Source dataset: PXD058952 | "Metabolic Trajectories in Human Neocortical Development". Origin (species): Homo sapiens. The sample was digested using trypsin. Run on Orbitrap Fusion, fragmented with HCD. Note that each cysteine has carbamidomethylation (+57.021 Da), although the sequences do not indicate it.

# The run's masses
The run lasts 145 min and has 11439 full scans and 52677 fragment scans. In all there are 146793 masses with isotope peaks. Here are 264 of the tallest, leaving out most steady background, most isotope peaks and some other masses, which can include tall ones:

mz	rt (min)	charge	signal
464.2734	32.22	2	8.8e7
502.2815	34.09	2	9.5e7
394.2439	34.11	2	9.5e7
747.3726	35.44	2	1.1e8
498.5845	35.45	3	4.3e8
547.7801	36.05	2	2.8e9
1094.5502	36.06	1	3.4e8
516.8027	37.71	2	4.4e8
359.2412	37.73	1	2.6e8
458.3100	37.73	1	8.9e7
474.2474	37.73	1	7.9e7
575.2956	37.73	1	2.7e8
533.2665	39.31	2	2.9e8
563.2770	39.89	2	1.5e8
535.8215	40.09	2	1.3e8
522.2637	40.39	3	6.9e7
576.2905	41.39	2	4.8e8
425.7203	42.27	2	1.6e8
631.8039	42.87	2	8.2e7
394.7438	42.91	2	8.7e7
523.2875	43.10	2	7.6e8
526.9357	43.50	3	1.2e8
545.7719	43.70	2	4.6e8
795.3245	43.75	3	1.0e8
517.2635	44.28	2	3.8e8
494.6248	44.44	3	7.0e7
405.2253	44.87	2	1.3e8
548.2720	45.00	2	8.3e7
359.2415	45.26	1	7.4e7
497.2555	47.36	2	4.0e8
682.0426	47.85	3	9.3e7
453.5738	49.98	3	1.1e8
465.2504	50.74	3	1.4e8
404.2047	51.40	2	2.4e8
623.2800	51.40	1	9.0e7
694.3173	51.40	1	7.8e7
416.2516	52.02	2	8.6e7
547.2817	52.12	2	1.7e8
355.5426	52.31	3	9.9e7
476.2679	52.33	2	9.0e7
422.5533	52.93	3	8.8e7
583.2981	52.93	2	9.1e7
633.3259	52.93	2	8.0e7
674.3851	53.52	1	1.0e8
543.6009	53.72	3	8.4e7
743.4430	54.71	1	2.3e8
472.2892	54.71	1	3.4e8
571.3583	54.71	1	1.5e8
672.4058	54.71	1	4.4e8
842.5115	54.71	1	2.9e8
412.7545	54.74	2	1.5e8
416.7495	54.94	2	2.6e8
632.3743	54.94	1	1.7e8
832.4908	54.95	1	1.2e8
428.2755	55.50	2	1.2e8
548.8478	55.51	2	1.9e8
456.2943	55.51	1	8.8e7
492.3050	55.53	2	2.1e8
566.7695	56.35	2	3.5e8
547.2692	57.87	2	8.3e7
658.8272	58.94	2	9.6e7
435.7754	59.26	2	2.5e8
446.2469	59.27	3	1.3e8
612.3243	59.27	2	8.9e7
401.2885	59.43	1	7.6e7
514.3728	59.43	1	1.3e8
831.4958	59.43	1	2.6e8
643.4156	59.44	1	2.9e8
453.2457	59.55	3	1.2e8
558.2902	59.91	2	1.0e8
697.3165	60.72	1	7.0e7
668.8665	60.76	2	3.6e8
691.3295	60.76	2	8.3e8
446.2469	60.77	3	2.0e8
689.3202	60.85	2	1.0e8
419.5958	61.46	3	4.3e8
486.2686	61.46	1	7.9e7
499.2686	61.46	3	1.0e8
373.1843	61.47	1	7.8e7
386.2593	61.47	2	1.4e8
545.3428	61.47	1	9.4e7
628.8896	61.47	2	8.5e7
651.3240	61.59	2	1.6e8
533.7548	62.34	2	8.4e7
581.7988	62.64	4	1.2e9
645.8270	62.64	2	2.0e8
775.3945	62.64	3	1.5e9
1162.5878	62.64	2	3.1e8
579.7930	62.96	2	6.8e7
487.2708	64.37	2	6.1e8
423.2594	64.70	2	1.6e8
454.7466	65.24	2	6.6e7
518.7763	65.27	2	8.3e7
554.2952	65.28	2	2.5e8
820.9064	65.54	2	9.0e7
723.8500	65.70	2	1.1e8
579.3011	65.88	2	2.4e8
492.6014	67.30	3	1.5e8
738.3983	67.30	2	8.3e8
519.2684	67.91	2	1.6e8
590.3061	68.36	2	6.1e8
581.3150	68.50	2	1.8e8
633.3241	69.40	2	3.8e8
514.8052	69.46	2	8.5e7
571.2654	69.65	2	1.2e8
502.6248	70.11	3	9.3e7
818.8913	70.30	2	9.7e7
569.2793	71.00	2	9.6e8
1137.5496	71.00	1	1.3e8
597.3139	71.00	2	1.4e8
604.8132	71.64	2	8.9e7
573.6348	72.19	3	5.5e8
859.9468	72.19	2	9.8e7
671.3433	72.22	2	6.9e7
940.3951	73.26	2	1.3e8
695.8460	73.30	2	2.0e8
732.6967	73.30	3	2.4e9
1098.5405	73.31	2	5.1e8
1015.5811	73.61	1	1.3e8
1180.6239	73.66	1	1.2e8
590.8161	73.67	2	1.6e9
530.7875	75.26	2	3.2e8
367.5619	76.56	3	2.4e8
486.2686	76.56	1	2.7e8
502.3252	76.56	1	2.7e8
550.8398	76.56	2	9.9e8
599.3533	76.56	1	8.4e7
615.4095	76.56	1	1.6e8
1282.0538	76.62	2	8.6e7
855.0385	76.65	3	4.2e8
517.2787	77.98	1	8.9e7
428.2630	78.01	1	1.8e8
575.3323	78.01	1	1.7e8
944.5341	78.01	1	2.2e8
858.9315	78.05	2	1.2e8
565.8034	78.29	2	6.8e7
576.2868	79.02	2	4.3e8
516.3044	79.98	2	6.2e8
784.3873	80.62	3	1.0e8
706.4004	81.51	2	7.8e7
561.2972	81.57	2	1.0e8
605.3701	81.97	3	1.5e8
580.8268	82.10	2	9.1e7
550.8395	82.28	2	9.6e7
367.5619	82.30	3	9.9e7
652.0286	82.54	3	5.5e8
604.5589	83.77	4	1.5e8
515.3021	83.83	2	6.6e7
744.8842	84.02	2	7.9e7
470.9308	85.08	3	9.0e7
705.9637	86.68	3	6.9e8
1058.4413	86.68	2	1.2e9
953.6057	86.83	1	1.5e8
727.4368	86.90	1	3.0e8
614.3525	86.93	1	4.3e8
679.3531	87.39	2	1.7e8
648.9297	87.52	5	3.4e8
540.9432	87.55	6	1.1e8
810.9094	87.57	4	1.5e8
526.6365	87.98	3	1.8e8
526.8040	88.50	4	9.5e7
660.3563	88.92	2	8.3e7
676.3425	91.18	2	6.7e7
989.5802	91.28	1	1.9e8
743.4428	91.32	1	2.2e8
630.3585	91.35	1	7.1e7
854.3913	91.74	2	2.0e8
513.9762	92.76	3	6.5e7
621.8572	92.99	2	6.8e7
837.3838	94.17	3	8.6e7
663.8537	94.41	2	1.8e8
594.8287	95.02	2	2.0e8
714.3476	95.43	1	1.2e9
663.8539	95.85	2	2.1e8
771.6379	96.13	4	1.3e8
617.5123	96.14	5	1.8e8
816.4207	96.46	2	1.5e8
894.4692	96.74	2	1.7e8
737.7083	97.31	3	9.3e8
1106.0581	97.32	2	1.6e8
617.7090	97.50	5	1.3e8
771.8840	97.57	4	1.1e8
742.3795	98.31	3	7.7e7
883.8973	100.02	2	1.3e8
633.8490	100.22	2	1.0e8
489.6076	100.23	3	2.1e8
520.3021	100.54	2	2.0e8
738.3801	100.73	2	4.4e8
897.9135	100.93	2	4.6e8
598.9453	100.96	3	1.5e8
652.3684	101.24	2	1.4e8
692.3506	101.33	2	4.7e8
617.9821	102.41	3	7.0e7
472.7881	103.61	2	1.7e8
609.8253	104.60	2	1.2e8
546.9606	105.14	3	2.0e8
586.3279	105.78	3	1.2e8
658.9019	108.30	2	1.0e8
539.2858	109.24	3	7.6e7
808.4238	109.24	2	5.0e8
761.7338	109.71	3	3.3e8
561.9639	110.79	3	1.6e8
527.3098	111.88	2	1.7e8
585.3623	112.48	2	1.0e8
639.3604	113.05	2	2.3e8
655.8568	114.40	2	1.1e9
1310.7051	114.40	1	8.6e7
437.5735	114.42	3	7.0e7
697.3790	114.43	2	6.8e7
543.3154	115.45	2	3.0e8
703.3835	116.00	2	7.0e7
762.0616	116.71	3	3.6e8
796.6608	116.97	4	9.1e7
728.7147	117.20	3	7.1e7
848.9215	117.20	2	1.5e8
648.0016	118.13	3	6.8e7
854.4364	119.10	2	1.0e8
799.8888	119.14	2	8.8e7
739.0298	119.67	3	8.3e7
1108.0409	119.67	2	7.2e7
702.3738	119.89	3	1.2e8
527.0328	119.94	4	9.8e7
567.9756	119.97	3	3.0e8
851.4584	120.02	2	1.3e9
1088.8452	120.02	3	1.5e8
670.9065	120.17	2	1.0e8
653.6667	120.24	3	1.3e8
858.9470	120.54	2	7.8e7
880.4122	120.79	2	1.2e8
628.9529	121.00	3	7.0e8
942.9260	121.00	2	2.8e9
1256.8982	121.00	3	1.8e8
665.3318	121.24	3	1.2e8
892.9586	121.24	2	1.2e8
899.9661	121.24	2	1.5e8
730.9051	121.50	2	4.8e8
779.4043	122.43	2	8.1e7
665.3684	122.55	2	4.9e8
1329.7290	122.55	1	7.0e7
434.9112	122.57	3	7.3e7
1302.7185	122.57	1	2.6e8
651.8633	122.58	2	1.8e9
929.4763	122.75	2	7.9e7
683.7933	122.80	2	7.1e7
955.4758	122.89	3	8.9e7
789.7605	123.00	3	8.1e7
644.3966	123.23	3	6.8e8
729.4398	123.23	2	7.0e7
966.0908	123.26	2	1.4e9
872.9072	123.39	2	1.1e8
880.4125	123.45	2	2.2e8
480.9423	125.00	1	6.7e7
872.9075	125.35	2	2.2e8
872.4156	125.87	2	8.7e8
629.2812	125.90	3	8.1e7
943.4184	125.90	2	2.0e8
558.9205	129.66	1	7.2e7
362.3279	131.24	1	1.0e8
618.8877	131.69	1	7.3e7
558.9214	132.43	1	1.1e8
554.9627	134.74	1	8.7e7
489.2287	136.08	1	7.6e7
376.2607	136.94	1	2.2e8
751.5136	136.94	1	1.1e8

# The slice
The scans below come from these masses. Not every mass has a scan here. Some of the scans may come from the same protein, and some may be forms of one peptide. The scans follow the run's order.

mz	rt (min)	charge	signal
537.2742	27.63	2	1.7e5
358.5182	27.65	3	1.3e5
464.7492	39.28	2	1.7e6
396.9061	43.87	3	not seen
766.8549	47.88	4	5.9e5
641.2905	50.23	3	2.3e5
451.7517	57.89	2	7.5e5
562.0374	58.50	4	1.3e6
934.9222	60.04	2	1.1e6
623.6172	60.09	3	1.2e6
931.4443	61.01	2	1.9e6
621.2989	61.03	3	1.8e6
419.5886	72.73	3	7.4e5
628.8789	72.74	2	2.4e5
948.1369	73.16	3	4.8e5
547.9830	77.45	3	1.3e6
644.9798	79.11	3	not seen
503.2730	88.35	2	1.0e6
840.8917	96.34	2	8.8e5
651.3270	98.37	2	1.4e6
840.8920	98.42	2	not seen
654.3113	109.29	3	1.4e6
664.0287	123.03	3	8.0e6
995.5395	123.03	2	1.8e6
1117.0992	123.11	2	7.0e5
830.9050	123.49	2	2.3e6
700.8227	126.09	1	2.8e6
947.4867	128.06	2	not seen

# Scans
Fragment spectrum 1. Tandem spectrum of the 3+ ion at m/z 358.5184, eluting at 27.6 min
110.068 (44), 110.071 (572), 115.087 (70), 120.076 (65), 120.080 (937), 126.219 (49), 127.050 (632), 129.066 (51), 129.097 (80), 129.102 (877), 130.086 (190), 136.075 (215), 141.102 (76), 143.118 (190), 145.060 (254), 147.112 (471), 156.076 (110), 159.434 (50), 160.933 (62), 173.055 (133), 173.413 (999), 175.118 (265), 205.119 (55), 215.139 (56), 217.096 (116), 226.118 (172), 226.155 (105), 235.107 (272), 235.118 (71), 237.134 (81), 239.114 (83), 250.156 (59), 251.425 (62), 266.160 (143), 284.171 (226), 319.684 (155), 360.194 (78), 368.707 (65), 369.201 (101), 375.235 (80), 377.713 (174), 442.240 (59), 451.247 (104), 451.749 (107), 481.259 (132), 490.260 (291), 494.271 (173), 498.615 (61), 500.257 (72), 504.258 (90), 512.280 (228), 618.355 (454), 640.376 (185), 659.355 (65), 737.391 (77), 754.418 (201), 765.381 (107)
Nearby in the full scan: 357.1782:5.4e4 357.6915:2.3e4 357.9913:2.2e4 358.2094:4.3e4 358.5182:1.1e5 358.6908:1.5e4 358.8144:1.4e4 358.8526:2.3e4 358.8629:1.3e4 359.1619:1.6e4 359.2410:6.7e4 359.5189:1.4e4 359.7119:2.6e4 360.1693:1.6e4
Annotated peaks:
m/z 147.112: y1
m/z 284.171: y2
m/z 512.280: y4
m/z 640.376: y5
m/z 754.418: y6
m/z 377.713: y6²⁺
m/z 451.247: y7²⁺
m/z 173.055: b2
m/z 129.102: y1-H2O
m/z 130.086: y1-NH3
m/z 266.160: y2-H2O
m/z 494.271: y4-H2O
m/z 737.391: y6-NH3
m/z 368.707: y6-H2O²⁺
m/z 369.201: y6-NH3²⁺
m/z 442.240: y7-H2O²⁺
m/z 145.060: a2
m/z 110.071: Imm-H
m/z 120.080: Imm-F
m/z 451.749: y7²⁺ M+1
Interpretation: GDFNKEVHK
Chance of being right: 99%
Not ruled out: none
From: Moesin (MSN, P26038)

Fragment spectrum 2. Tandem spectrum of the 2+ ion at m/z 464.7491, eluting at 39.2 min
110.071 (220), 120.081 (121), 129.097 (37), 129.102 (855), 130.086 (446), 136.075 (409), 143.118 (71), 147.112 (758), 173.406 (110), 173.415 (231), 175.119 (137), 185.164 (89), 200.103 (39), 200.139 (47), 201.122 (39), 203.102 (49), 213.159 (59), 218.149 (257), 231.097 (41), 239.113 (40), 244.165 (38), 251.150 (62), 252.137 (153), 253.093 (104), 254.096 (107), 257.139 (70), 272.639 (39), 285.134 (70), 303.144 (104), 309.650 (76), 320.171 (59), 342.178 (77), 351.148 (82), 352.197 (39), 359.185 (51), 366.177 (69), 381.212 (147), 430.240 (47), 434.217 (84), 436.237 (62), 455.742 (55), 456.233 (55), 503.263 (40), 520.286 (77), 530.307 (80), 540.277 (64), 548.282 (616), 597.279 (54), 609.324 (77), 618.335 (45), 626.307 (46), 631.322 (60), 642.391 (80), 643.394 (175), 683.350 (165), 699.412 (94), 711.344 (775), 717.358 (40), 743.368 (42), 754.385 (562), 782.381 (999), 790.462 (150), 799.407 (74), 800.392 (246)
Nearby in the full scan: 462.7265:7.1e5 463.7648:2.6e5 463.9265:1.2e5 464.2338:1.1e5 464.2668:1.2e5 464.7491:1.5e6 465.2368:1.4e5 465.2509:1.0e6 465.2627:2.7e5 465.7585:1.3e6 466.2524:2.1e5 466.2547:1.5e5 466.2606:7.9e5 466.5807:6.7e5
Annotated peaks:
m/z 147.112: y1
m/z 218.149: y2
m/z 381.212: y3
m/z 609.324: y5
m/z 320.171: b2
m/z 548.282: b4
m/z 711.344: b5
m/z 782.381: b6
m/z 129.102: y1-H2O
m/z 130.086: y1-NH3
m/z 200.139: y2-H2O
m/z 201.122: y2-NH3
m/z 303.144: b2-NH3
m/z 520.286: a4
m/z 683.350: a5
m/z 754.385: a6
m/z 455.742: prec-H2O²⁺
m/z 456.233: prec-NH3²⁺
m/z 136.075: Imm-Y
Interpretation: YRVEYAK
Chance of being right: 90%
Not ruled out: none
From: Poly [ADP-ribose] polymerase 1 (PARP1, P09874)

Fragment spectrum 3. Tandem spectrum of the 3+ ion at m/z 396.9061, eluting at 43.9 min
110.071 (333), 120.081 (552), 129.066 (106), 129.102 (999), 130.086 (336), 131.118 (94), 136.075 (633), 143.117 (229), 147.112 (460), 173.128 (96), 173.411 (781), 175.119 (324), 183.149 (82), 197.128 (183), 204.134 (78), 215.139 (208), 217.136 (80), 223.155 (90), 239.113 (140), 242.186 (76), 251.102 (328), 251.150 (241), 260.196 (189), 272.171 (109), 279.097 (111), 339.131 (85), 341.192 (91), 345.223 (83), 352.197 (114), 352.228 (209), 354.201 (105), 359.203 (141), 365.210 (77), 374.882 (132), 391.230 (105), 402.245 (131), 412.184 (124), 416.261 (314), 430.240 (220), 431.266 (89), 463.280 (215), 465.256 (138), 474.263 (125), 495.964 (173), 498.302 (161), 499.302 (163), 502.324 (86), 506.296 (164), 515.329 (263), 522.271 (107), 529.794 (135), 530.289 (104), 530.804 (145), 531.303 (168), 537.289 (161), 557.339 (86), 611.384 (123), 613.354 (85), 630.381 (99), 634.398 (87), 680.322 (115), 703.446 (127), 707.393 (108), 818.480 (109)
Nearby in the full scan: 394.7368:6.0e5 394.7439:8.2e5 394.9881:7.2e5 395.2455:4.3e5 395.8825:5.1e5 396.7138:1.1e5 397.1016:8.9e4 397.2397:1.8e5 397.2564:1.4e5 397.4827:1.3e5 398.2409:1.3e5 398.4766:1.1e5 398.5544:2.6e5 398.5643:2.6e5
Annotated peaks:
m/z 147.112: y1
m/z 260.196: y2
m/z 345.223: y6²⁺
m/z 818.480: y7
m/z 474.263: y8²⁺
m/z 242.186: b2
m/z 465.256: b8²⁺
m/z 129.102: y1-H2O
m/z 130.086: y1-NH3
m/z 529.794: y9-NH3²⁺
m/z 354.201: b3-NH3
m/z 391.230: prec-NH3³⁺
Interpretation: LKEEMLGKLK
Chance of being right: 95%
Not ruled out: none
From: Tetratricopeptide repeat protein 1 (TTC1, Q99614)

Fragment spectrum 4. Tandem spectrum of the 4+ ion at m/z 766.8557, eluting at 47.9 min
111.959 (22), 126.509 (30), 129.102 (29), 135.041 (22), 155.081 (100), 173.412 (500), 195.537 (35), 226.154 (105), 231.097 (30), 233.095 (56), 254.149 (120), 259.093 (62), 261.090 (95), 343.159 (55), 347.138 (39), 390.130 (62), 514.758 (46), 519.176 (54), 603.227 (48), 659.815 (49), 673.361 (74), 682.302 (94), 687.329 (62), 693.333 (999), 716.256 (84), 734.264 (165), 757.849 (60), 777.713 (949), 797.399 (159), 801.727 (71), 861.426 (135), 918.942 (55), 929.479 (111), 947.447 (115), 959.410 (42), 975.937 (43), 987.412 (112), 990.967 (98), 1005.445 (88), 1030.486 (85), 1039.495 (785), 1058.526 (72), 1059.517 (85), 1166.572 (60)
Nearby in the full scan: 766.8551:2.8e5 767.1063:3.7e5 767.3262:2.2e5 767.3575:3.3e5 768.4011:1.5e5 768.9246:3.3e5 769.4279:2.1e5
Annotated peaks:
m/z 514.758: y9²⁺
m/z 797.399: y15²⁺
m/z 861.426: y17²⁺
m/z 918.942: y18²⁺
m/z 947.447: y19²⁺
m/z 990.967: y20²⁺
m/z 1039.495: y21²⁺
m/z 693.333: y21³⁺
m/z 777.713: y24³⁺
m/z 261.090: b2
m/z 390.130: b3
m/z 519.176: b4
m/z 734.264: b7
m/z 987.412: b10
m/z 129.102: y1-H2O
m/z 1030.486: y21-H2O²⁺
m/z 716.256: b7-H2O
m/z 233.095: a2
m/z 959.410: a10
m/z 155.081: int PG
m/z 226.154: int PK
m/z 231.097: int EE-CO
m/z 254.149: int PGV
m/z 259.093: int EE
Interpretation: MEEESGAPGVPSGN[+0.9840]GAPGPKGEGERPAQNEK
Chance of being right: 90%
Not ruled out: none
From: Heterogeneous nuclear ribonucleoprotein M (HNRNPM, P52272)

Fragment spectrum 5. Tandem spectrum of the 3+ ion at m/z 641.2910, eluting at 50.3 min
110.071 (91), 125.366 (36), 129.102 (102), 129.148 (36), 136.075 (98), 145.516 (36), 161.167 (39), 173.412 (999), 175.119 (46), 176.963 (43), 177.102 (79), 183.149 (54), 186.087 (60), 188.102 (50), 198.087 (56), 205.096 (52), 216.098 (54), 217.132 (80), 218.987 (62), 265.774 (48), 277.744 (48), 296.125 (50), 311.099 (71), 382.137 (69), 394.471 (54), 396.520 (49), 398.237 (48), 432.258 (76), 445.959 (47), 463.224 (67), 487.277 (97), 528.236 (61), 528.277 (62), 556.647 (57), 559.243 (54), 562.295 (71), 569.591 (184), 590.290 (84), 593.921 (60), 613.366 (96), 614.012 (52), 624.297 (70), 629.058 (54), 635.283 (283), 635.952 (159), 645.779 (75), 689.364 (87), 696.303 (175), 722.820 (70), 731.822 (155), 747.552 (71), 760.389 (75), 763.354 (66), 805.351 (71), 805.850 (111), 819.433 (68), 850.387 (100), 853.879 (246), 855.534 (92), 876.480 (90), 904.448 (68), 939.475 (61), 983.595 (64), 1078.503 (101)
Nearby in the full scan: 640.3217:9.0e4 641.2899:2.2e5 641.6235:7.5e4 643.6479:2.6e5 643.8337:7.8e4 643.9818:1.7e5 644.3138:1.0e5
Annotated peaks:
m/z 175.119: y1
m/z 432.258: y4
m/z 763.354: y7
m/z 850.387: y8
m/z 645.779: y12²⁺
m/z 696.303: y13²⁺
m/z 731.822: y14²⁺
m/z 805.351: y15²⁺
m/z 853.879: y16²⁺
m/z 569.591: y16³⁺
m/z 216.098: b2
m/z 722.820: y14-H2O²⁺
m/z 198.087: b2-H2O
m/z 296.125: b3-NH3
m/z 188.102: a2
m/z 635.283: prec-H2O³⁺
m/z 110.071: Imm-H
m/z 805.850: y15²⁺ M+1
Interpretation: QSPFATSSEHSSEN[+0.9840]GSLR
Chance of being right: 95%
Not ruled out: none
From: B-cell lymphoma/leukemia 11B (BCL11B, Q9C0K0)

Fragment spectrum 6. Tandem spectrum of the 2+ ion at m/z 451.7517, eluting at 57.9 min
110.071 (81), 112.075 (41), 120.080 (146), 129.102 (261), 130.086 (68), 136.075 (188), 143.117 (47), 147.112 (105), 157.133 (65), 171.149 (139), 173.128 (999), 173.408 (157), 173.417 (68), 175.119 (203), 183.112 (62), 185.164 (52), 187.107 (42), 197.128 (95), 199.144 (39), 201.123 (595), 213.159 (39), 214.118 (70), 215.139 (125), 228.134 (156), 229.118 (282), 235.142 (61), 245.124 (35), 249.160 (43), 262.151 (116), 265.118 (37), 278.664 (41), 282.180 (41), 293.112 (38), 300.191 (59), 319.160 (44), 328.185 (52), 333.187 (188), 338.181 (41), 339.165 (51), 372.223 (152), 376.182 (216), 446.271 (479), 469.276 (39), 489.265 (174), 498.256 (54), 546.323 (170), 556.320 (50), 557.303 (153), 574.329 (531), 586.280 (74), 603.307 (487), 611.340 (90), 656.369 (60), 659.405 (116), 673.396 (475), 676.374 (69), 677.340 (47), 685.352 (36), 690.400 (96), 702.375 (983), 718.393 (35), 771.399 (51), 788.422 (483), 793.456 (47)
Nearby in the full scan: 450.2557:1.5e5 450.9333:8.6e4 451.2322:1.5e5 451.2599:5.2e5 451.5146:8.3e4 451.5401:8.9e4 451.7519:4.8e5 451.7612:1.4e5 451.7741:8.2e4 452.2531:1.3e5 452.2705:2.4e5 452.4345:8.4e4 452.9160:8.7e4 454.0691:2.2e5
Annotated peaks:
m/z 147.112: y1
m/z 603.307: y6
m/z 702.375: y7
m/z 201.123: b2
m/z 300.191: b3
m/z 129.102: y1-H2O
m/z 130.086: y1-NH3
m/z 187.107: y2-NH3
m/z 586.280: y6-NH3
m/z 685.352: y7-NH3
m/z 183.112: b2-H2O
m/z 282.180: b3-H2O
m/z 173.128: a2
Interpretation: SIVSSPQGK
Chance of being right: 60%
Not ruled out: none
From: Polycystin-2-like protein 1 (PKD2L1, Q9P0L9), if the peptide is right
Apparently also in the isolation window: LDVQLASR, 2+, precursor 451.26. Ions: y1 175.119, b2 229.118, y2 262.151, b3 328.185, y3 333.187, y4 446.271, y5 574.329, y6 673.396, y7 788.422

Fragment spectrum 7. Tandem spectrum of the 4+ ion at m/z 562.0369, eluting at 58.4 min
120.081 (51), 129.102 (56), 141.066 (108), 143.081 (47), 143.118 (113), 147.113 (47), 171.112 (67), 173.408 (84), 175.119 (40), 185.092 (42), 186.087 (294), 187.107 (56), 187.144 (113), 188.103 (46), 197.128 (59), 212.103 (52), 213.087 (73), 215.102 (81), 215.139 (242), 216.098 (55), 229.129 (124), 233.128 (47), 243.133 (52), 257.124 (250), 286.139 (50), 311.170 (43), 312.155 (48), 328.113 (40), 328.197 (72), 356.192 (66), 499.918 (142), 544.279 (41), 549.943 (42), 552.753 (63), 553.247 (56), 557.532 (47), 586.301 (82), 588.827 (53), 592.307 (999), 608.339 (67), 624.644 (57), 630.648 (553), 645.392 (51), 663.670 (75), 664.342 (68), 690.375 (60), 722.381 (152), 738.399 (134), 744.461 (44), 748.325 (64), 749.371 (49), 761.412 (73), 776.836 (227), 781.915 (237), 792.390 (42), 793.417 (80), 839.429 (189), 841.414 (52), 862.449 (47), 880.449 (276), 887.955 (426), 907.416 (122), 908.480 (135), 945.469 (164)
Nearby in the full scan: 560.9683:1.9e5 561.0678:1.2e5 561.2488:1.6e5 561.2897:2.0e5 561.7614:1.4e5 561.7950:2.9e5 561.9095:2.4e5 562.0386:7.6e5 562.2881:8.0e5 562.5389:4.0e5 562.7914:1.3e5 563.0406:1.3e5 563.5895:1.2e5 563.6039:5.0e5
Annotated peaks:
m/z 147.113: y1
m/z 645.392: y6
m/z 744.461: y7
m/z 588.827: y11²⁺
m/z 738.399: y14²⁺
m/z 781.915: y15²⁺
m/z 839.429: y16²⁺
m/z 887.955: y17²⁺
m/z 592.307: y17³⁺
m/z 945.469: y18²⁺
m/z 630.648: y18³⁺
m/z 663.670: y19³⁺
m/z 186.087: b3
m/z 257.124: b4
m/z 356.192: b5
m/z 129.102: y1-H2O
m/z 187.107: y2-NH3
m/z 229.129: a4
m/z 328.197: a5
m/z 557.532: prec-H2O⁴⁺
m/z 143.081: int AA
m/z 143.118: int AV-CO
m/z 171.112: int AV
m/z 185.092: int DP-CO
m/z 213.087: int DP
m/z 215.102: int VD
m/z 215.139: int LE-CO
m/z 243.133: int LE
m/z 286.139: int AVD
m/z 312.155: int VDP
m/z 328.113: int DPD
Interpretation: GGAAVDPDSGLEHSAHVLEK[+14.0157]GGK
Chance of being right: 75%
Not ruled out: GGAAVDPDSGLEHSAHVLE[+14.0157]KGGK (10%)
From: Poly [ADP-ribose] polymerase 1 (PARP1, P09874)

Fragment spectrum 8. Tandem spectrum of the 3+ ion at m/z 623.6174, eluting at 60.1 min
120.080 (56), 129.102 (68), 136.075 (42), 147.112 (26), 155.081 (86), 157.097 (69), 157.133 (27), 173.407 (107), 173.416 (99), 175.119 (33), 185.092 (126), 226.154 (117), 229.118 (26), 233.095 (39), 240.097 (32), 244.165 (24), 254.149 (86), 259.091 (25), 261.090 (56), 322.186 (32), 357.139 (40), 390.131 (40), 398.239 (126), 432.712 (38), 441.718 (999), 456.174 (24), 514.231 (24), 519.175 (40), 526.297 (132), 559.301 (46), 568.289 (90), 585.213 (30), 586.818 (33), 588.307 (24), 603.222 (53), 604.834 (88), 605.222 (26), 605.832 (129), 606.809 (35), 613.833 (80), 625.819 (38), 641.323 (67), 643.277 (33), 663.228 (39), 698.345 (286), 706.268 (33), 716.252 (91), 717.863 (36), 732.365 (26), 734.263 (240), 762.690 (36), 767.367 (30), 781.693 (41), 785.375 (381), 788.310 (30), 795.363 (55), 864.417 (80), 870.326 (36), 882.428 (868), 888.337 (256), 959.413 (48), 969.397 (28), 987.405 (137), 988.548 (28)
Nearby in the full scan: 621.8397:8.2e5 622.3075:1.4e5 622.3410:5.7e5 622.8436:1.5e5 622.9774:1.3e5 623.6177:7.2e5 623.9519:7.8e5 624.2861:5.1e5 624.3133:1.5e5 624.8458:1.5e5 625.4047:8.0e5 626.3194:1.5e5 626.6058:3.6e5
Against scan 4, the neutral mass is about 1195.56 Da lighter. The peaks in common include scan 4's b2, b3, b4, b7 and b10. Shifted by that mass, divided by the ion's charge: scan 4's y21²⁺ to 441.718 (y10²⁺ here).
Annotated peaks:
m/z 147.112: y1
m/z 244.165: y2
m/z 398.239: y4
m/z 526.297: y6
m/z 641.323: y7
m/z 698.345: y8
m/z 785.375: y9
m/z 882.428: y10
m/z 441.718: y10²⁺
m/z 568.289: y13²⁺
m/z 261.090: b2
m/z 390.131: b3
m/z 519.175: b4
m/z 663.228: b6
m/z 734.263: b7
m/z 888.337: b9
m/z 987.405: b10
m/z 129.102: y1-H2O
m/z 226.154: y2-H2O
m/z 767.367: y9-H2O
m/z 864.417: y10-H2O
m/z 432.712: y10-H2O²⁺
m/z 716.252: b7-H2O
m/z 870.326: b9-H2O
m/z 969.397: b10-H2O
m/z 233.095: a2
m/z 706.268: a7
m/z 959.413: a10
m/z 155.081: int PG
m/z 157.097: int GV
m/z 185.092: int PS
m/z 254.149: int PGV
m/z 259.091: int EE
m/z 357.139: int PSGN[+0.9840]
Interpretation: MEEESGAPGVPSGN[+0.9840]GAPGPK
Chance of being right: 99%
Not ruled out: none
From: Heterogeneous nuclear ribonucleoprotein M (HNRNPM, P52272)

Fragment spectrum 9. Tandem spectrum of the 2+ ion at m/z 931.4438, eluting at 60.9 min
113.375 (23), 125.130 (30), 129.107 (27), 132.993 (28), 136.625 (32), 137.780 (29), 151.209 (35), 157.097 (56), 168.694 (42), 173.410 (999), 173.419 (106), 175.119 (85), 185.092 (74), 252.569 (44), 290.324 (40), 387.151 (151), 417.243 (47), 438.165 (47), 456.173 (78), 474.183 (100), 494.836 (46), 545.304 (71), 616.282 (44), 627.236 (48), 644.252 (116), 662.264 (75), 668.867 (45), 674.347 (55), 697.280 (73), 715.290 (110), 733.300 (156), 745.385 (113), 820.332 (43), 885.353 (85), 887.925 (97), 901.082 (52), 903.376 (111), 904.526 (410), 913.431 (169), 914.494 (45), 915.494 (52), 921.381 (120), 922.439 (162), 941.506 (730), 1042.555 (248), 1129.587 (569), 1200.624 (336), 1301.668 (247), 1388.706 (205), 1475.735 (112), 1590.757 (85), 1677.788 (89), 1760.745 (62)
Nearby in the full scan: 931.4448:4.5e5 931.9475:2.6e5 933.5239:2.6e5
Annotated peaks:
m/z 175.119: y1
m/z 417.243: y3
m/z 545.304: y4
m/z 674.347: y5
m/z 745.385: y6
m/z 941.506: y8
m/z 1042.555: y9
m/z 1129.587: y10
m/z 1200.624: y11
m/z 1301.668: y12
m/z 1388.706: y13
m/z 1475.735: y14
m/z 1590.757: y15
m/z 1677.788: y16
m/z 887.925: y17²⁺
m/z 185.092: b2
m/z 387.151: b4
m/z 474.183: b5
m/z 662.264: b7
m/z 733.300: b8
m/z 820.332: b9
m/z 921.381: b10
m/z 456.173: b5-H2O
m/z 644.252: b7-H2O
m/z 715.290: b8-H2O
m/z 903.376: b10-H2O
m/z 157.097: a2
m/z 922.439: prec-H2O²⁺
Interpretation: SPSDSSTASTPVAEQIER
Chance of being right: 99%
Not ruled out: none
From: Drebrin (DBN1, Q16643)

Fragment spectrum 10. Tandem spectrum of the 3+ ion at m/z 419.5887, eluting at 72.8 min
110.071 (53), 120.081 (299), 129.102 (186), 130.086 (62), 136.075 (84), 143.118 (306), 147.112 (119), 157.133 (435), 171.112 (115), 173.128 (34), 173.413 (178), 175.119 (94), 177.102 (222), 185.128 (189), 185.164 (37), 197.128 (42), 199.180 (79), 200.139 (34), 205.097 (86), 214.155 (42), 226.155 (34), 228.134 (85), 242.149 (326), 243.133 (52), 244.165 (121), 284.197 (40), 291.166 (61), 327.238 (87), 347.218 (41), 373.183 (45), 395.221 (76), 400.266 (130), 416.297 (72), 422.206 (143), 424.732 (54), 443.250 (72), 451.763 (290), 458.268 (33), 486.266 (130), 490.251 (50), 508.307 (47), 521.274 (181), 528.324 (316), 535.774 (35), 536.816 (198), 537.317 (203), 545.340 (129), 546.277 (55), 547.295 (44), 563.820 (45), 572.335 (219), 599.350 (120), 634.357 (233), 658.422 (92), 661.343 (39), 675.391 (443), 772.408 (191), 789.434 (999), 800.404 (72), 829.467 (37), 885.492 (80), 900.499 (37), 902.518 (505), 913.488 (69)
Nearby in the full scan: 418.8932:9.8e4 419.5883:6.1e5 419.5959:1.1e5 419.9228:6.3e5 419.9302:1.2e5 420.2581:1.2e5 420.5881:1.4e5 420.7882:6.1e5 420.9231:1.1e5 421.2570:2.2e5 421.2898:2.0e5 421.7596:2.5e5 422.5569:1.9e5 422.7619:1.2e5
Annotated peaks:
m/z 147.112: y1
m/z 244.165: y2
m/z 400.266: y3
m/z 528.324: y4
m/z 675.391: y5
m/z 789.434: y6
m/z 395.221: y6²⁺
m/z 902.518: y7
m/z 451.763: y7²⁺
m/z 508.307: y8²⁺
m/z 536.816: y9²⁺
m/z 572.335: y10²⁺
m/z 185.128: b2
m/z 242.149: b3
m/z 129.102: y1-H2O
m/z 130.086: y1-NH3
m/z 226.155: y2-H2O
m/z 772.408: y6-NH3
m/z 885.492: y7-NH3
m/z 443.250: y7-NH3²⁺
m/z 563.820: y10-NH3²⁺
m/z 157.133: a2
m/z 214.155: a3
m/z 143.118: int GI-CO
m/z 171.112: int GI
m/z 200.139: int IN-CO
m/z 228.134: int IN
m/z 284.197: int GII
m/z 546.277: int NFQR
m/z 120.081: Imm-F
m/z 537.317: y9²⁺ M+1
Interpretation: LAGIINFQRPK
Chance of being right: 99%
Not ruled out: none
From: 26S proteasome non-ATPase regulatory subunit 12 (PSMD12, O00232)

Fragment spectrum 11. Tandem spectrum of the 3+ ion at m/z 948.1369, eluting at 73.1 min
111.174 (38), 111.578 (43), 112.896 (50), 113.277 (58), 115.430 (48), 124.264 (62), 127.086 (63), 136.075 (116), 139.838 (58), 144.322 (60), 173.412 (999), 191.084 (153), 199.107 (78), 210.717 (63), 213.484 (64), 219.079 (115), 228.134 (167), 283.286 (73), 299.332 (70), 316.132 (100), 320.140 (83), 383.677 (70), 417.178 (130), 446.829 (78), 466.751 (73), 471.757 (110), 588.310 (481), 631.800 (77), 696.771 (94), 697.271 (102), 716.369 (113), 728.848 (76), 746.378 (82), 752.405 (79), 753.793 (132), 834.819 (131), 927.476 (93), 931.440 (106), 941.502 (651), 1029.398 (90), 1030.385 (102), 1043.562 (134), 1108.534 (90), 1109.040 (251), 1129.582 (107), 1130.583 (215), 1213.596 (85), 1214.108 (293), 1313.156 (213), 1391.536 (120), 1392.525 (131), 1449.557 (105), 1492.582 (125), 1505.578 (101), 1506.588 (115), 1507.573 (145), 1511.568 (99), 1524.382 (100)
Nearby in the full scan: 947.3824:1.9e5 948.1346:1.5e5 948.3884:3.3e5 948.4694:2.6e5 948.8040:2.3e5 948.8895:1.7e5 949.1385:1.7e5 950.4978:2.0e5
Annotated peaks:
m/z 941.502: y8
m/z 1129.582: y10
m/z 931.440: y18²⁺
m/z 1108.534: y21²⁺
m/z 219.079: b2
m/z 316.132: b3
m/z 417.178: b4
m/z 191.084: a2
Interpretation: M[+15.9949]APTPIPTRSPSDSSTASTPVAEQIER
Chance of being right: 90%
Not ruled out: none
From: Drebrin (DBN1, Q16643)

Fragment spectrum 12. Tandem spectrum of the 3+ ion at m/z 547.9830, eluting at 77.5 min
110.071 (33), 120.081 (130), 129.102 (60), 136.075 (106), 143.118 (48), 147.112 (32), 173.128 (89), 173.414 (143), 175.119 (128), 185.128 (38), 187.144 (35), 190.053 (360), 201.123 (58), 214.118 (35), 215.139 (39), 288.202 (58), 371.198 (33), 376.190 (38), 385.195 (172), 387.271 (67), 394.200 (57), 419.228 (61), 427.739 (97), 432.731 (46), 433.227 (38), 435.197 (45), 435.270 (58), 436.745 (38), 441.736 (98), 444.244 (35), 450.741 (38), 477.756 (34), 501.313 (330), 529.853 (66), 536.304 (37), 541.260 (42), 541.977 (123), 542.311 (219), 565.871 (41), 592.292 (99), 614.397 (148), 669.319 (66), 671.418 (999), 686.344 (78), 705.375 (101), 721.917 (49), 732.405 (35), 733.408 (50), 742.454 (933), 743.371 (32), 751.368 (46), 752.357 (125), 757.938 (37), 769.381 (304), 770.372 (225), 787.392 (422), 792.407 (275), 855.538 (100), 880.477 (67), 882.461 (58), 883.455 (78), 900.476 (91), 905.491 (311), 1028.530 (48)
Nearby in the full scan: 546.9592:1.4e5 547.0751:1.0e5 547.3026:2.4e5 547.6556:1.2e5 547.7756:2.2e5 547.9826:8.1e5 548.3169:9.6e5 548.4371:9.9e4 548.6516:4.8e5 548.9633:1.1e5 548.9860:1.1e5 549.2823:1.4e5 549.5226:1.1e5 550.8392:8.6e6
Annotated peaks:
m/z 175.119: y1
m/z 288.202: y2
m/z 742.454: y6
m/z 855.538: y7
m/z 721.917: y13²⁺
m/z 787.392: b8
m/z 394.200: b8²⁺
m/z 900.476: b9
m/z 450.741: b9²⁺
m/z 541.260: b5-NH3
m/z 769.381: b8-H2O
m/z 770.372: b8-NH3
m/z 385.195: b8-H2O²⁺
m/z 882.461: b9-H2O
m/z 883.455: b9-NH3
m/z 441.736: b9-H2O²⁺
m/z 541.977: prec-H2O³⁺
m/z 542.311: prec-NH3³⁺
m/z 173.128: int SL-CO
m/z 201.123: int SL
Interpretation: QAARMAASLGRQLLR
Chance of being right: 90%
Not ruled out: none
From: Very long-chain specific acyl-CoA dehydrogenase, mitochondrial (ACADVL, P49748)

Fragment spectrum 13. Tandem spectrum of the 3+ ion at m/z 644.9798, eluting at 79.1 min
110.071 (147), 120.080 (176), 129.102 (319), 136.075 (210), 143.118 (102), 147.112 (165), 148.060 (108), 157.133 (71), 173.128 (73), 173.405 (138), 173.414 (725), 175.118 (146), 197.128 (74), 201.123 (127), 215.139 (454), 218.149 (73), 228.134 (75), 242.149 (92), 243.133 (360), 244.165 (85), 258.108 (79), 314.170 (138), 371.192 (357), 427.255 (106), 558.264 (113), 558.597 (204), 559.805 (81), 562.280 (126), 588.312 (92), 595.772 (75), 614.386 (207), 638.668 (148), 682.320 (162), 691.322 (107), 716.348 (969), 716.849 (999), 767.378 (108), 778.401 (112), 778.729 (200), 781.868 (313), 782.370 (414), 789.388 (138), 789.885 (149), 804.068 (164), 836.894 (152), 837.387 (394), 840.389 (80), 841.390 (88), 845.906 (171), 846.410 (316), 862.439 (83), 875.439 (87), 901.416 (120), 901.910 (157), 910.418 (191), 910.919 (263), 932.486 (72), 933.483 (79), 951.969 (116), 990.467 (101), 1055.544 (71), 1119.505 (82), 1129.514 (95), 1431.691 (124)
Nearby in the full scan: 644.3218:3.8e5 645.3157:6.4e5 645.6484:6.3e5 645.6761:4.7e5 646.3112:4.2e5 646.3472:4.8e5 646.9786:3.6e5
Annotated peaks:
m/z 147.112: y1
m/z 562.280: y4
m/z 691.322: y5
m/z 875.439: y7
m/z 990.467: y8
m/z 1119.505: y9
m/z 1431.691: y12
m/z 716.348: y12²⁺
m/z 781.868: y13²⁺
m/z 845.906: y14²⁺
m/z 910.418: y15²⁺
m/z 243.133: b2
m/z 371.192: b3
m/z 1129.514: b10
m/z 129.102: y1-H2O
m/z 836.894: y14-H2O²⁺
m/z 837.387: y14-NH3²⁺
m/z 901.416: y15-H2O²⁺
m/z 901.910: y15-NH3²⁺
m/z 215.139: a2
m/z 314.170: int AIE
m/z 110.071: Imm-H
m/z 120.080: Imm-F
m/z 716.849: y12²⁺ M+1
m/z 782.370: y13²⁺ M+1
m/z 846.410: y14²⁺ M+1
m/z 910.919: y15²⁺ M+1
Interpretation: LEQMPSKEDAIEHFMK
Chance of being right: 99%
Not ruled out: none
From: Poly [ADP-ribose] polymerase 1 (PARP1, P09874)

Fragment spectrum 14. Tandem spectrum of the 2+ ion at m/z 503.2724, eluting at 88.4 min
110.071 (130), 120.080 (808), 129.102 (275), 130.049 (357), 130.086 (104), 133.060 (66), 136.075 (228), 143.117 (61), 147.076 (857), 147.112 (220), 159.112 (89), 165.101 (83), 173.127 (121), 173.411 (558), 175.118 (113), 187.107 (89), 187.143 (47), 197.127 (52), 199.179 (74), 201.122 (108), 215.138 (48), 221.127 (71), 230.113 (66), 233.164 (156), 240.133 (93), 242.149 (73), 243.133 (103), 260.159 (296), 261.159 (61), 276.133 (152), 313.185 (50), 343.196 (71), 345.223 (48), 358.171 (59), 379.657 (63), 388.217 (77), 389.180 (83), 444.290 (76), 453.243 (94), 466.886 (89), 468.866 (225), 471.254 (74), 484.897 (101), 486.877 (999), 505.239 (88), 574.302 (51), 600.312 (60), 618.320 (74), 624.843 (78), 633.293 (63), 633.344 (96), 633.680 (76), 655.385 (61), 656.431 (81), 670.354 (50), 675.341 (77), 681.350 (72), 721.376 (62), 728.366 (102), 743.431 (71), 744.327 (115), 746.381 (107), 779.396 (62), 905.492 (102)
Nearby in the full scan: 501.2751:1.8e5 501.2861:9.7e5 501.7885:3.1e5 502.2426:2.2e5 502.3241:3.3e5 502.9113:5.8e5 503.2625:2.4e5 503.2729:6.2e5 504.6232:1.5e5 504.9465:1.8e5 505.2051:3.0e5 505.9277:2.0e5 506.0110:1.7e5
Annotated peaks:
m/z 147.076: y1
m/z 260.159: y2
m/z 388.217: y4
m/z 276.133: b2
m/z 505.239: b5
m/z 618.320: b6
m/z 675.341: b7
m/z 746.381: b8
m/z 130.049: y1-NH3
m/z 242.149: y2-H2O
m/z 243.133: y2-NH3
m/z 313.185: y3-H2O
m/z 600.312: b6-H2O
m/z 728.366: b8-H2O
m/z 230.113: int SAA
m/z 343.196: int SAAI
m/z 358.171: int QSAA
m/z 120.080: Imm-F
Interpretation: FQSAAIGALQ
Chance of being right: 99%
Not ruled out: none
From: Histone H3.3 (H3-3A, P84243) (or a close relative)

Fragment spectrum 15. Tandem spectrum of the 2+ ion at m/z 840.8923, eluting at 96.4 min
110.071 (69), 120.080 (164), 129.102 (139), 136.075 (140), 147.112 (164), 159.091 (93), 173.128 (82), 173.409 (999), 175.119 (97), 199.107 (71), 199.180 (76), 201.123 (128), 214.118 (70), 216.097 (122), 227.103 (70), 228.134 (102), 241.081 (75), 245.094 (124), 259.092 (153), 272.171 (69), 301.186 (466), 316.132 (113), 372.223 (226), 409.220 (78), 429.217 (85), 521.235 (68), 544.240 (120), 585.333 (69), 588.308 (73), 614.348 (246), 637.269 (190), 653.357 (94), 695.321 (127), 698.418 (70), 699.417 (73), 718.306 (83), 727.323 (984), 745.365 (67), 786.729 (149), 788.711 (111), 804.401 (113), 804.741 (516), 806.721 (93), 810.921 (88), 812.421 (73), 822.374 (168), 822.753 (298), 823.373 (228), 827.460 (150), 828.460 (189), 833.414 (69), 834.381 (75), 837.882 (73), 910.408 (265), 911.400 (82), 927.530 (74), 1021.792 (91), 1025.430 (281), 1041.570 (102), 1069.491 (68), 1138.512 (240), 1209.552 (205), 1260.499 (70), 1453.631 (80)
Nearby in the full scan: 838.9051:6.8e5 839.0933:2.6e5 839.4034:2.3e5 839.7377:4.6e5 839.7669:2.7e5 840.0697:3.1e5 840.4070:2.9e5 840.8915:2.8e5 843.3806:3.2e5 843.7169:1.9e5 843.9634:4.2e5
Annotated peaks:
m/z 175.119: y1
m/z 409.220: y3
m/z 823.373: y7
m/z 910.408: y8
m/z 1025.430: y9
m/z 1138.512: y10
m/z 1209.552: y11
m/z 1453.631: y13
m/z 727.323: y13²⁺
m/z 228.134: b2
m/z 637.269: y5-H2O
m/z 695.321: y13-CH4SO²⁺
m/z 316.132: int PM[+15.9949]A
m/z 429.217: int PM[+15.9949]AI
m/z 544.240: int PM[+15.9949]AID
m/z 120.080: Imm-F
Interpretation: LNPM[+15.9949]AIDSPAMDFSR
Chance of being right: 99%
Not ruled out: none
From: B-cell lymphoma/leukemia 11B (BCL11B, Q9C0K0)
Apparently also in the isolation window: EEMSQLTGQNSGDVNVEINVAPGK, 3+, precursor 839.40. Ions: y1 147.112, b2 259.092, y3 301.186, y4 372.223, y6 585.333, y7 698.418, b6 718.306, y8 827.460

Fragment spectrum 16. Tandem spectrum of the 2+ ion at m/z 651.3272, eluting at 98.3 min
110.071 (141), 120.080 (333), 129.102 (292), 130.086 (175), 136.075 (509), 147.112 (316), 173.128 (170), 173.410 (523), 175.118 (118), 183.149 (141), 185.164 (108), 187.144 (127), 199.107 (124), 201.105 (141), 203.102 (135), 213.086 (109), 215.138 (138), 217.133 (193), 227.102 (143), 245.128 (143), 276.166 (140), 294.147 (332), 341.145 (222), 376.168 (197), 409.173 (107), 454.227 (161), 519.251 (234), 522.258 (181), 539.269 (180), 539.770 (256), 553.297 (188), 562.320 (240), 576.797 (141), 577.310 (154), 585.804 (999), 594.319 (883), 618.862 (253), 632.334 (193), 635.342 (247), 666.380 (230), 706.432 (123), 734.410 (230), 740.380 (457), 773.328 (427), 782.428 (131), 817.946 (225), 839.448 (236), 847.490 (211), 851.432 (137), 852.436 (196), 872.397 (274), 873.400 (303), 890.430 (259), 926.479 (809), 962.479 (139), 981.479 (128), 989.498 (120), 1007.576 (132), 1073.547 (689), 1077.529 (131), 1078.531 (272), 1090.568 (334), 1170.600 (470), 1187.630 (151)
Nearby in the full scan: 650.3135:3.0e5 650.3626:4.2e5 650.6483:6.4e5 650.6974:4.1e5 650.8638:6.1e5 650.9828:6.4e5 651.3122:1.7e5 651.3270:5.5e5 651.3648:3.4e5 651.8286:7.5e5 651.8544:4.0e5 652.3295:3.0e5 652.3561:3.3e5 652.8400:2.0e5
Annotated peaks:
m/z 147.112: y1
m/z 740.380: y6
m/z 839.448: y7
m/z 926.479: y8
m/z 1073.547: y9
m/z 1170.600: y10
m/z 585.804: y10²⁺
m/z 376.168: b3
m/z 129.102: y1-H2O
m/z 130.086: y1-NH3
m/z 576.797: y10-H2O²⁺
m/z 201.105: a2
m/z 120.080: Imm-F
m/z 136.075: Imm-Y
Interpretation: MPFSVYSTLEK
Chance of being right: 99%
Not ruled out: none
From: B-cell lymphoma/leukemia 11B (BCL11B, Q9C0K0) (or a close relative)
Apparently also in the isolation window: IPDQLVILDM[+15.9949]K, 2+, precursor 650.86. Ions: y2 294.147, y3 409.173, b4 454.227, y4 522.258, y5 635.342, b6 666.380, y6 734.410, y7 847.490, b9 1007.576, y10 1187.630

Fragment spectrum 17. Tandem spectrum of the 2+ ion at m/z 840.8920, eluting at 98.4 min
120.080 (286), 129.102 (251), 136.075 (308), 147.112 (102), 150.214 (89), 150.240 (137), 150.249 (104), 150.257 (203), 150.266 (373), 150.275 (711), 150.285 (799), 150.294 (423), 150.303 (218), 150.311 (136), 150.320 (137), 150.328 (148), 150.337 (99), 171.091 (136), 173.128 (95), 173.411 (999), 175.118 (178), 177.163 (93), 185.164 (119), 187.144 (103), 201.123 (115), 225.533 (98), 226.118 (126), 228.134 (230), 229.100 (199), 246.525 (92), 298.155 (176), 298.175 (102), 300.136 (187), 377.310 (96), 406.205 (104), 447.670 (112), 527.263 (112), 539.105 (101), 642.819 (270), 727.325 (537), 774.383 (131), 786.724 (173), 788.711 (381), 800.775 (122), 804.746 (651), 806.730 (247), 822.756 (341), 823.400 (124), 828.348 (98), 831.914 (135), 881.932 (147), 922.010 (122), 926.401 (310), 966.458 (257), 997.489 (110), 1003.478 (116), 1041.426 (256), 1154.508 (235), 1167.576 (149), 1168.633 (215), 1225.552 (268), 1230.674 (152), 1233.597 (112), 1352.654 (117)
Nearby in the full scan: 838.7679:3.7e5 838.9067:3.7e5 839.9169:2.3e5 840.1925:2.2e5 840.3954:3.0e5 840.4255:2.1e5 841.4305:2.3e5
The same precursor as scan 15, but 2 min later. A modification may sit on another residue here, which would move the fragments between the two sites. Recurring here: scan 15's b2, y1 and y13²⁺.
Annotated peaks:
m/z 175.118: y1
m/z 926.401: y8
m/z 1041.426: y9
m/z 1154.508: y10
m/z 1225.552: y11
m/z 727.325: y13²⁺
m/z 228.134: b2
m/z 527.263: b5
m/z 120.080: Imm-F
Interpretation: LNPMAIDSPAM[+15.9949]DFSR
Chance of being right: 90%
Not ruled out: none
From: B-cell lymphoma/leukemia 11B (BCL11B, Q9C0K0)

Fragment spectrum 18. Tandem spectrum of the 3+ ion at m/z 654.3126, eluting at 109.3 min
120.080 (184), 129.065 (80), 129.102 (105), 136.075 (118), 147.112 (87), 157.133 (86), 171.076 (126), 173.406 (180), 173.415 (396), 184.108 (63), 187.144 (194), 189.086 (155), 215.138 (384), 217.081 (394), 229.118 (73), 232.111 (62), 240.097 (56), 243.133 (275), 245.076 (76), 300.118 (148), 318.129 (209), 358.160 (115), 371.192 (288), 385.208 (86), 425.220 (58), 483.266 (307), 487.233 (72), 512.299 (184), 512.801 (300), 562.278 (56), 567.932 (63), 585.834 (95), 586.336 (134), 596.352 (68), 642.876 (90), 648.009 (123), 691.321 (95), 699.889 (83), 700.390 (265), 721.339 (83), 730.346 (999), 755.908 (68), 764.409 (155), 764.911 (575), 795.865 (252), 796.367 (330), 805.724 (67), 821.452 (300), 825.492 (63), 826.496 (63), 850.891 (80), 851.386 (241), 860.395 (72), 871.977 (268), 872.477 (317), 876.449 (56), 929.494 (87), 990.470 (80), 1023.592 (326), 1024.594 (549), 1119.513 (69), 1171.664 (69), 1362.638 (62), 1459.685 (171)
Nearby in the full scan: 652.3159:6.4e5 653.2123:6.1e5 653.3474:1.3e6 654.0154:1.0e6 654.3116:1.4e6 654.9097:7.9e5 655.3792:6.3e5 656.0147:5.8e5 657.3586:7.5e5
Relative to scan 13, the neutral mass is about 28.00 Da heavier. Shared peaks include scan 13's b2, b3, y1, y4, y5, y8 and y9. Moved by the same mass, divided by the ion's charge: scan 13's y12 to 1459.685, y12²⁺ to 730.346, y13²⁺ to 795.865.
Annotated peaks:
m/z 147.112: y1
m/z 425.220: y3
m/z 562.278: y4
m/z 691.321: y5
m/z 990.470: y8
m/z 1119.513: y9
m/z 1362.638: y11
m/z 1459.685: y12
m/z 730.346: y12²⁺
m/z 795.865: y13²⁺
m/z 243.133: b2
m/z 371.192: b3
m/z 129.102: y1-H2O
m/z 721.339: y12-H2O²⁺
m/z 850.891: y14-H2O²⁺
m/z 851.386: y14-NH3²⁺
m/z 215.138: a2
m/z 120.080: Imm-F
m/z 796.367: y13²⁺ M+1
Interpretation: LEQMPSK[+27.9949]EDAIEHFMK
Chance of being right: 80%
Not ruled out: LEQMPS[+27.9949]KEDAIEHFMK (5%)
From: Poly [ADP-ribose] polymerase 1 (PARP1, P09874)

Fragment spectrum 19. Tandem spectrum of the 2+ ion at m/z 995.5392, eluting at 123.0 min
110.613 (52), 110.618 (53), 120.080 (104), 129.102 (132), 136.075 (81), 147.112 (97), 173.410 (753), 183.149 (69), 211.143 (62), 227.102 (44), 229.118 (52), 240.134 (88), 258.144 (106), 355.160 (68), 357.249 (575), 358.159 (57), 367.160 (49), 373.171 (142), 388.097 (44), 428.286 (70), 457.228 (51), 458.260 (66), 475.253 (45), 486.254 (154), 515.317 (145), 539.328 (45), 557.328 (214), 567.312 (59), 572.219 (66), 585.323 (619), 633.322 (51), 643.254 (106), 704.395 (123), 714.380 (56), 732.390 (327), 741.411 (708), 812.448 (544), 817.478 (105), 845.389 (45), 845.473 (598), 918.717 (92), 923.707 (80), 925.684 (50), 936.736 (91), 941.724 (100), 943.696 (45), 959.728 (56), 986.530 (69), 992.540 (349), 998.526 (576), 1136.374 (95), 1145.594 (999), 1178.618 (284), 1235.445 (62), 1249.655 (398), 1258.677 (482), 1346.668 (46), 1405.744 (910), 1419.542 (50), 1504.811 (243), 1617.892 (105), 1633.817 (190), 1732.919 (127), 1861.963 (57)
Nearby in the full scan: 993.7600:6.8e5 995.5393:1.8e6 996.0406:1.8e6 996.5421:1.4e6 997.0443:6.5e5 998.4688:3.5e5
Annotated peaks:
m/z 147.112: y1
m/z 357.249: y3
m/z 428.286: y4
m/z 515.317: y5
m/z 741.411: y7
m/z 812.448: y8
m/z 998.526: y9
m/z 1145.594: y10
m/z 1258.677: y11
m/z 1405.744: y12
m/z 1504.811: y13
m/z 1617.892: y14
m/z 1732.919: y15
m/z 1861.963: y16
m/z 258.144: b2
m/z 373.171: b3
m/z 486.254: b4
m/z 585.323: b5
m/z 732.390: b6
m/z 845.473: b7
m/z 992.540: b8
m/z 1178.618: b9
m/z 1249.655: b10
m/z 1633.817: b14
m/z 129.102: y1-H2O
m/z 240.134: b2-H2O
m/z 355.160: b3-H2O
m/z 567.312: b5-H2O
m/z 714.380: b6-H2O
m/z 458.260: a4
m/z 557.328: a5
m/z 704.395: a6
m/z 817.478: a7
m/z 986.530: prec-H2O²⁺
m/z 183.149: int PL-CO
m/z 211.143: int PL
m/z 227.102: int PE
m/z 229.118: int DL
m/z 358.159: int EDL
m/z 457.228: int EDLV
m/z 475.253: int DLVF
m/z 120.080: Imm-F
Interpretation: KEDLVFIFWAPESAPLK
Chance of being right: 99%
Not ruled out: none
From: Cofilin-1 (CFL1, P23528) (or a close relative)

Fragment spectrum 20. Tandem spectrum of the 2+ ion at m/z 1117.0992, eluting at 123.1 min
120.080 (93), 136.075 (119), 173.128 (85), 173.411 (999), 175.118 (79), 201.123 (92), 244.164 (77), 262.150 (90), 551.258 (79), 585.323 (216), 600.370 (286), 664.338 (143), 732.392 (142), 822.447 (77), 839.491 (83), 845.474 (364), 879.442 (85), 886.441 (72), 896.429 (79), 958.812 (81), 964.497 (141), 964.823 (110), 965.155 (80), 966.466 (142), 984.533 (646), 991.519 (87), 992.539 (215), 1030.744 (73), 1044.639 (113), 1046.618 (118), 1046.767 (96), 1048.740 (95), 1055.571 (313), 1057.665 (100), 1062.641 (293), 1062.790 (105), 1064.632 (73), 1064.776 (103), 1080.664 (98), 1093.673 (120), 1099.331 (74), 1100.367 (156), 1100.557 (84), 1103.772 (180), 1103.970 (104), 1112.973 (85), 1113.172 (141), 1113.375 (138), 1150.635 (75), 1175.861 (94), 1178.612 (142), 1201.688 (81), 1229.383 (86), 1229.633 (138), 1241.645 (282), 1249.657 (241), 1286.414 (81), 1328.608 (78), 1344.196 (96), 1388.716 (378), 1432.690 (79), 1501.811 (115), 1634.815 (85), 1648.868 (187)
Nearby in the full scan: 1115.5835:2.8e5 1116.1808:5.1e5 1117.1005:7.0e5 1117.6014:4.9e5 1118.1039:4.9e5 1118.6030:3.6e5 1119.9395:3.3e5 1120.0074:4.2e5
Annotated peaks:
m/z 600.370: y5
m/z 984.533: y9
m/z 1055.571: y10
m/z 1241.645: y11
m/z 1388.716: y12
m/z 1501.811: y13
m/z 1648.868: y14
m/z 585.323: b5
m/z 732.392: b6
m/z 845.474: b7
m/z 992.539: b8
m/z 1178.612: b9
m/z 1249.657: b10
m/z 120.080: Imm-F
Interpretation: KEDLVFIFWAPESAPLKSK[+27.9949]
Chance of being right: 30%
Not ruled out: KEDLVFIFWAPESAPLK[+27.9949]SK (10%)
From: Cofilin-1 (CFL1, P23528) (or a close relative), if the peptide is right

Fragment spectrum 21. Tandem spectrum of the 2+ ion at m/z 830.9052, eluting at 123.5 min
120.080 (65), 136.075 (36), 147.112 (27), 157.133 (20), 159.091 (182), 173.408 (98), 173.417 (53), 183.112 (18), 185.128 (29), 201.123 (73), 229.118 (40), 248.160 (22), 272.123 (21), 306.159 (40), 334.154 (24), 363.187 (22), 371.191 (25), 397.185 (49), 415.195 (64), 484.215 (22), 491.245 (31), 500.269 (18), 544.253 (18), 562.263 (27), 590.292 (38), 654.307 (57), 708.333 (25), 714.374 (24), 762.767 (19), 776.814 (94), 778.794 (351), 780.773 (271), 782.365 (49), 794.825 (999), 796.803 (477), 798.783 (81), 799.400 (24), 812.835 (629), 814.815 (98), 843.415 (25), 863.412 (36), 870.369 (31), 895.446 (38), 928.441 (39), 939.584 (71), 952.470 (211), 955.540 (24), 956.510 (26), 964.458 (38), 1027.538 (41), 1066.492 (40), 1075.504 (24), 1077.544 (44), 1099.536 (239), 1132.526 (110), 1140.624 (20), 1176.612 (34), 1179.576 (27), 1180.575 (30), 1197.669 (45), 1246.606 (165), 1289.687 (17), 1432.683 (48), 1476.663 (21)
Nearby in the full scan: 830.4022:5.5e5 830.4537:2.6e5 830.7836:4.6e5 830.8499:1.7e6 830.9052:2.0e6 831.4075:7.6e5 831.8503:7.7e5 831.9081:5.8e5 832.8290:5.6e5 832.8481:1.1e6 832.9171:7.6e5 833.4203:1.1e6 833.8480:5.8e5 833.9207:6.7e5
Annotated peaks:
m/z 147.112: y1
m/z 248.160: y2
m/z 363.187: y3
m/z 491.245: y4
m/z 654.307: y5
m/z 782.365: y6
m/z 895.446: y7
m/z 952.470: y8
m/z 1099.536: y9
m/z 1246.606: y10
m/z 1432.683: y11
m/z 229.118: b2
m/z 415.195: b3
m/z 562.263: b4
m/z 708.333: y11-NH3²⁺
m/z 397.185: b3-H2O
m/z 544.253: b4-H2O
m/z 201.123: a2
m/z 120.080: Imm-F
m/z 136.075: Imm-Y
m/z 159.091: Imm-W
Interpretation: EVWFFGLQYQDTK
Chance of being right: 99%
Not ruled out: none
From: Moesin (MSN, P26038)
Apparently also in the isolation window: ATSFLLALEPELEAR, 2+, precursor 830.45. Ions: y6 714.374, y7 843.415, y9 1027.538, y10 1140.624

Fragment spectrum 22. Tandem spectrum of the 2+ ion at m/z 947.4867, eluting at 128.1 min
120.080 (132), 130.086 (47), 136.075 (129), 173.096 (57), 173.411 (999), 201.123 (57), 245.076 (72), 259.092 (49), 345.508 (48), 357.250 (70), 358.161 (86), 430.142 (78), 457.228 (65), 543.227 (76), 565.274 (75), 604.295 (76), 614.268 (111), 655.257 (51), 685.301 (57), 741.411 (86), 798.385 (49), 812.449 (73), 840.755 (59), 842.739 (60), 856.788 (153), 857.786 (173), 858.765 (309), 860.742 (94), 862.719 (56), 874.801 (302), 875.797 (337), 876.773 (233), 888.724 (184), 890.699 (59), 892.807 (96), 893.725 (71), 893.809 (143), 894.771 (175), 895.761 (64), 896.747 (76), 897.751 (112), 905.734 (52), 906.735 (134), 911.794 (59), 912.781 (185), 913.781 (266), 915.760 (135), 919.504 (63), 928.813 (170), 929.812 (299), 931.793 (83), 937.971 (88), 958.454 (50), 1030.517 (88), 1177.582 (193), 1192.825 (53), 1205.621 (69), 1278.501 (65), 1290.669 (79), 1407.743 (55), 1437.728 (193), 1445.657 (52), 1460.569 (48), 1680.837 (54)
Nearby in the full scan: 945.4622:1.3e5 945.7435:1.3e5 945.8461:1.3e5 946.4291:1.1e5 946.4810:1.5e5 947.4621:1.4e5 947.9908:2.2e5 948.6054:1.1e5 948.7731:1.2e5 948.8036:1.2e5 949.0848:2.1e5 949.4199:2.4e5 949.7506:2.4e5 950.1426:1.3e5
Compared with scan 19, this peptide measures about 96.11 Da lighter. Shared peaks include that scan's y3, y7 and y8.
Annotated peaks:
m/z 357.250: y3
m/z 741.411: y7
m/z 812.449: y8
m/z 1030.517: y9
m/z 1177.582: y10
m/z 1290.669: y11
m/z 1437.728: y12
m/z 245.076: b2
m/z 358.161: b3
m/z 457.228: b4
m/z 604.295: b5
m/z 130.086: y1-NH3
m/z 120.080: Imm-F
Interpretation: EDLVFIFW[+31.9898]APESAPLK
Chance of being right: 90%
Not ruled out: none
From: Cofilin-1 (CFL1, P23528) (or a close relative)

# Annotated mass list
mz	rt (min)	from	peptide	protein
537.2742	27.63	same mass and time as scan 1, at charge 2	GDFNKEVHK	MSN
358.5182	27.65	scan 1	GDFNKEVHK	MSN
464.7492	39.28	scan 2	YRVEYAK	PARP1
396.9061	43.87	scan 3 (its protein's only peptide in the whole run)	LKEEMLGKLK	TTC1 (rests on one peptide)
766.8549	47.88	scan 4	MEEESGAPGVPSGN[+0.9840]GAPGPKGEGERPAQNEK	HNRNPM
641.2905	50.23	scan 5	QSPFATSSEHSSEN[+0.9840]GSLR	BCL11B
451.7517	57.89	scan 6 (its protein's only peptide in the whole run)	SIVSSPQGK (uncertain)	PKD2L1, if the peptide is right (rests on one peptide)
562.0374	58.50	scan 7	GGAAVDPDSGLEHSAHVLEK[+14.0157]GGK (site uncertain)	PARP1
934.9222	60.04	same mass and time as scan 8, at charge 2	MEEESGAPGVPSGN[+0.9840]GAPGPK	HNRNPM
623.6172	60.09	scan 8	MEEESGAPGVPSGN[+0.9840]GAPGPK	HNRNPM
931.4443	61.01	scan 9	SPSDSSTASTPVAEQIER	DBN1
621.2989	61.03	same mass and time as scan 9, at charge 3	SPSDSSTASTPVAEQIER	DBN1
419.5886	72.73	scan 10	LAGIINFQRPK	PSMD12
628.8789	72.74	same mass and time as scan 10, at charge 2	LAGIINFQRPK	PSMD12
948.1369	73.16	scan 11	M[+15.9949]APTPIPTRSPSDSSTASTPVAEQIER	DBN1
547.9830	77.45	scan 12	QAARMAASLGRQLLR	ACADVL
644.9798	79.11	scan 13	LEQMPSKEDAIEHFMK	PARP1
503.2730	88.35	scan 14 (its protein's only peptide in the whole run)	FQSAAIGALQ	H3-3A (or a close relative) (rests on one peptide)
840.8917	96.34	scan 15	LNPM[+15.9949]AIDSPAMDFSR	BCL11B
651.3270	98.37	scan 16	MPFSVYSTLEK	BCL11B (or a close relative)
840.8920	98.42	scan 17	LNPMAIDSPAM[+15.9949]DFSR	BCL11B
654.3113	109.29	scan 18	LEQMPSK[+27.9949]EDAIEHFMK (site uncertain)	PARP1
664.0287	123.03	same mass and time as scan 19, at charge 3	KEDLVFIFWAPESAPLK	CFL1 (or a close relative)
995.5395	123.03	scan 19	KEDLVFIFWAPESAPLK	CFL1 (or a close relative)
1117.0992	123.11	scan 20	KEDLVFIFWAPESAPLKSK[+27.9949] (only a guess)	CFL1 (or a close relative), if the peptide is right
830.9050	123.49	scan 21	EVWFFGLQYQDTK	MSN
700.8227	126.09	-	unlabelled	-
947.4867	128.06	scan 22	EDLVFIFW[+31.9898]APESAPLK	CFL1 (or a close relative)

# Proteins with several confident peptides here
- Scans 1 and 21: 2 peptides of Moesin (MSN, P26038). These scans cover residues 41-53 and 135-143 of its 577 residues.
- Scans 2, 7, 13 and 18: 3 peptides of Poly [ADP-ribose] polymerase 1 (PARP1, P09874). These scans cover residues 9-15, 529-551 and 601-616 of its 1014 residues.
- Scans 4 and 8: 2 peptides of Heterogeneous nuclear ribonucleoprotein M (HNRNPM, P52272). These scans cover residues 18-48 of its 730 residues.
- Scans 5, 15, 16 and 17: 3 peptides of B-cell lymphoma/leukemia 11B (BCL11B, Q9C0K0). These scans cover residues 351-365, 734-751 and 861-871 of its 894 residues. 1 of the peptides could also come from a close relative.
- Scans 9 and 11: 2 peptides of Drebrin (DBN1, Q16643). These scans cover residues 328-354 of its 649 residues.
- Scans 19 and 22: 2 peptides of Cofilin-1 (CFL1, P23528). These scans cover residues 96-112 of its 166 residues. Each could also come from a close relative. Scan 20 may belong here too.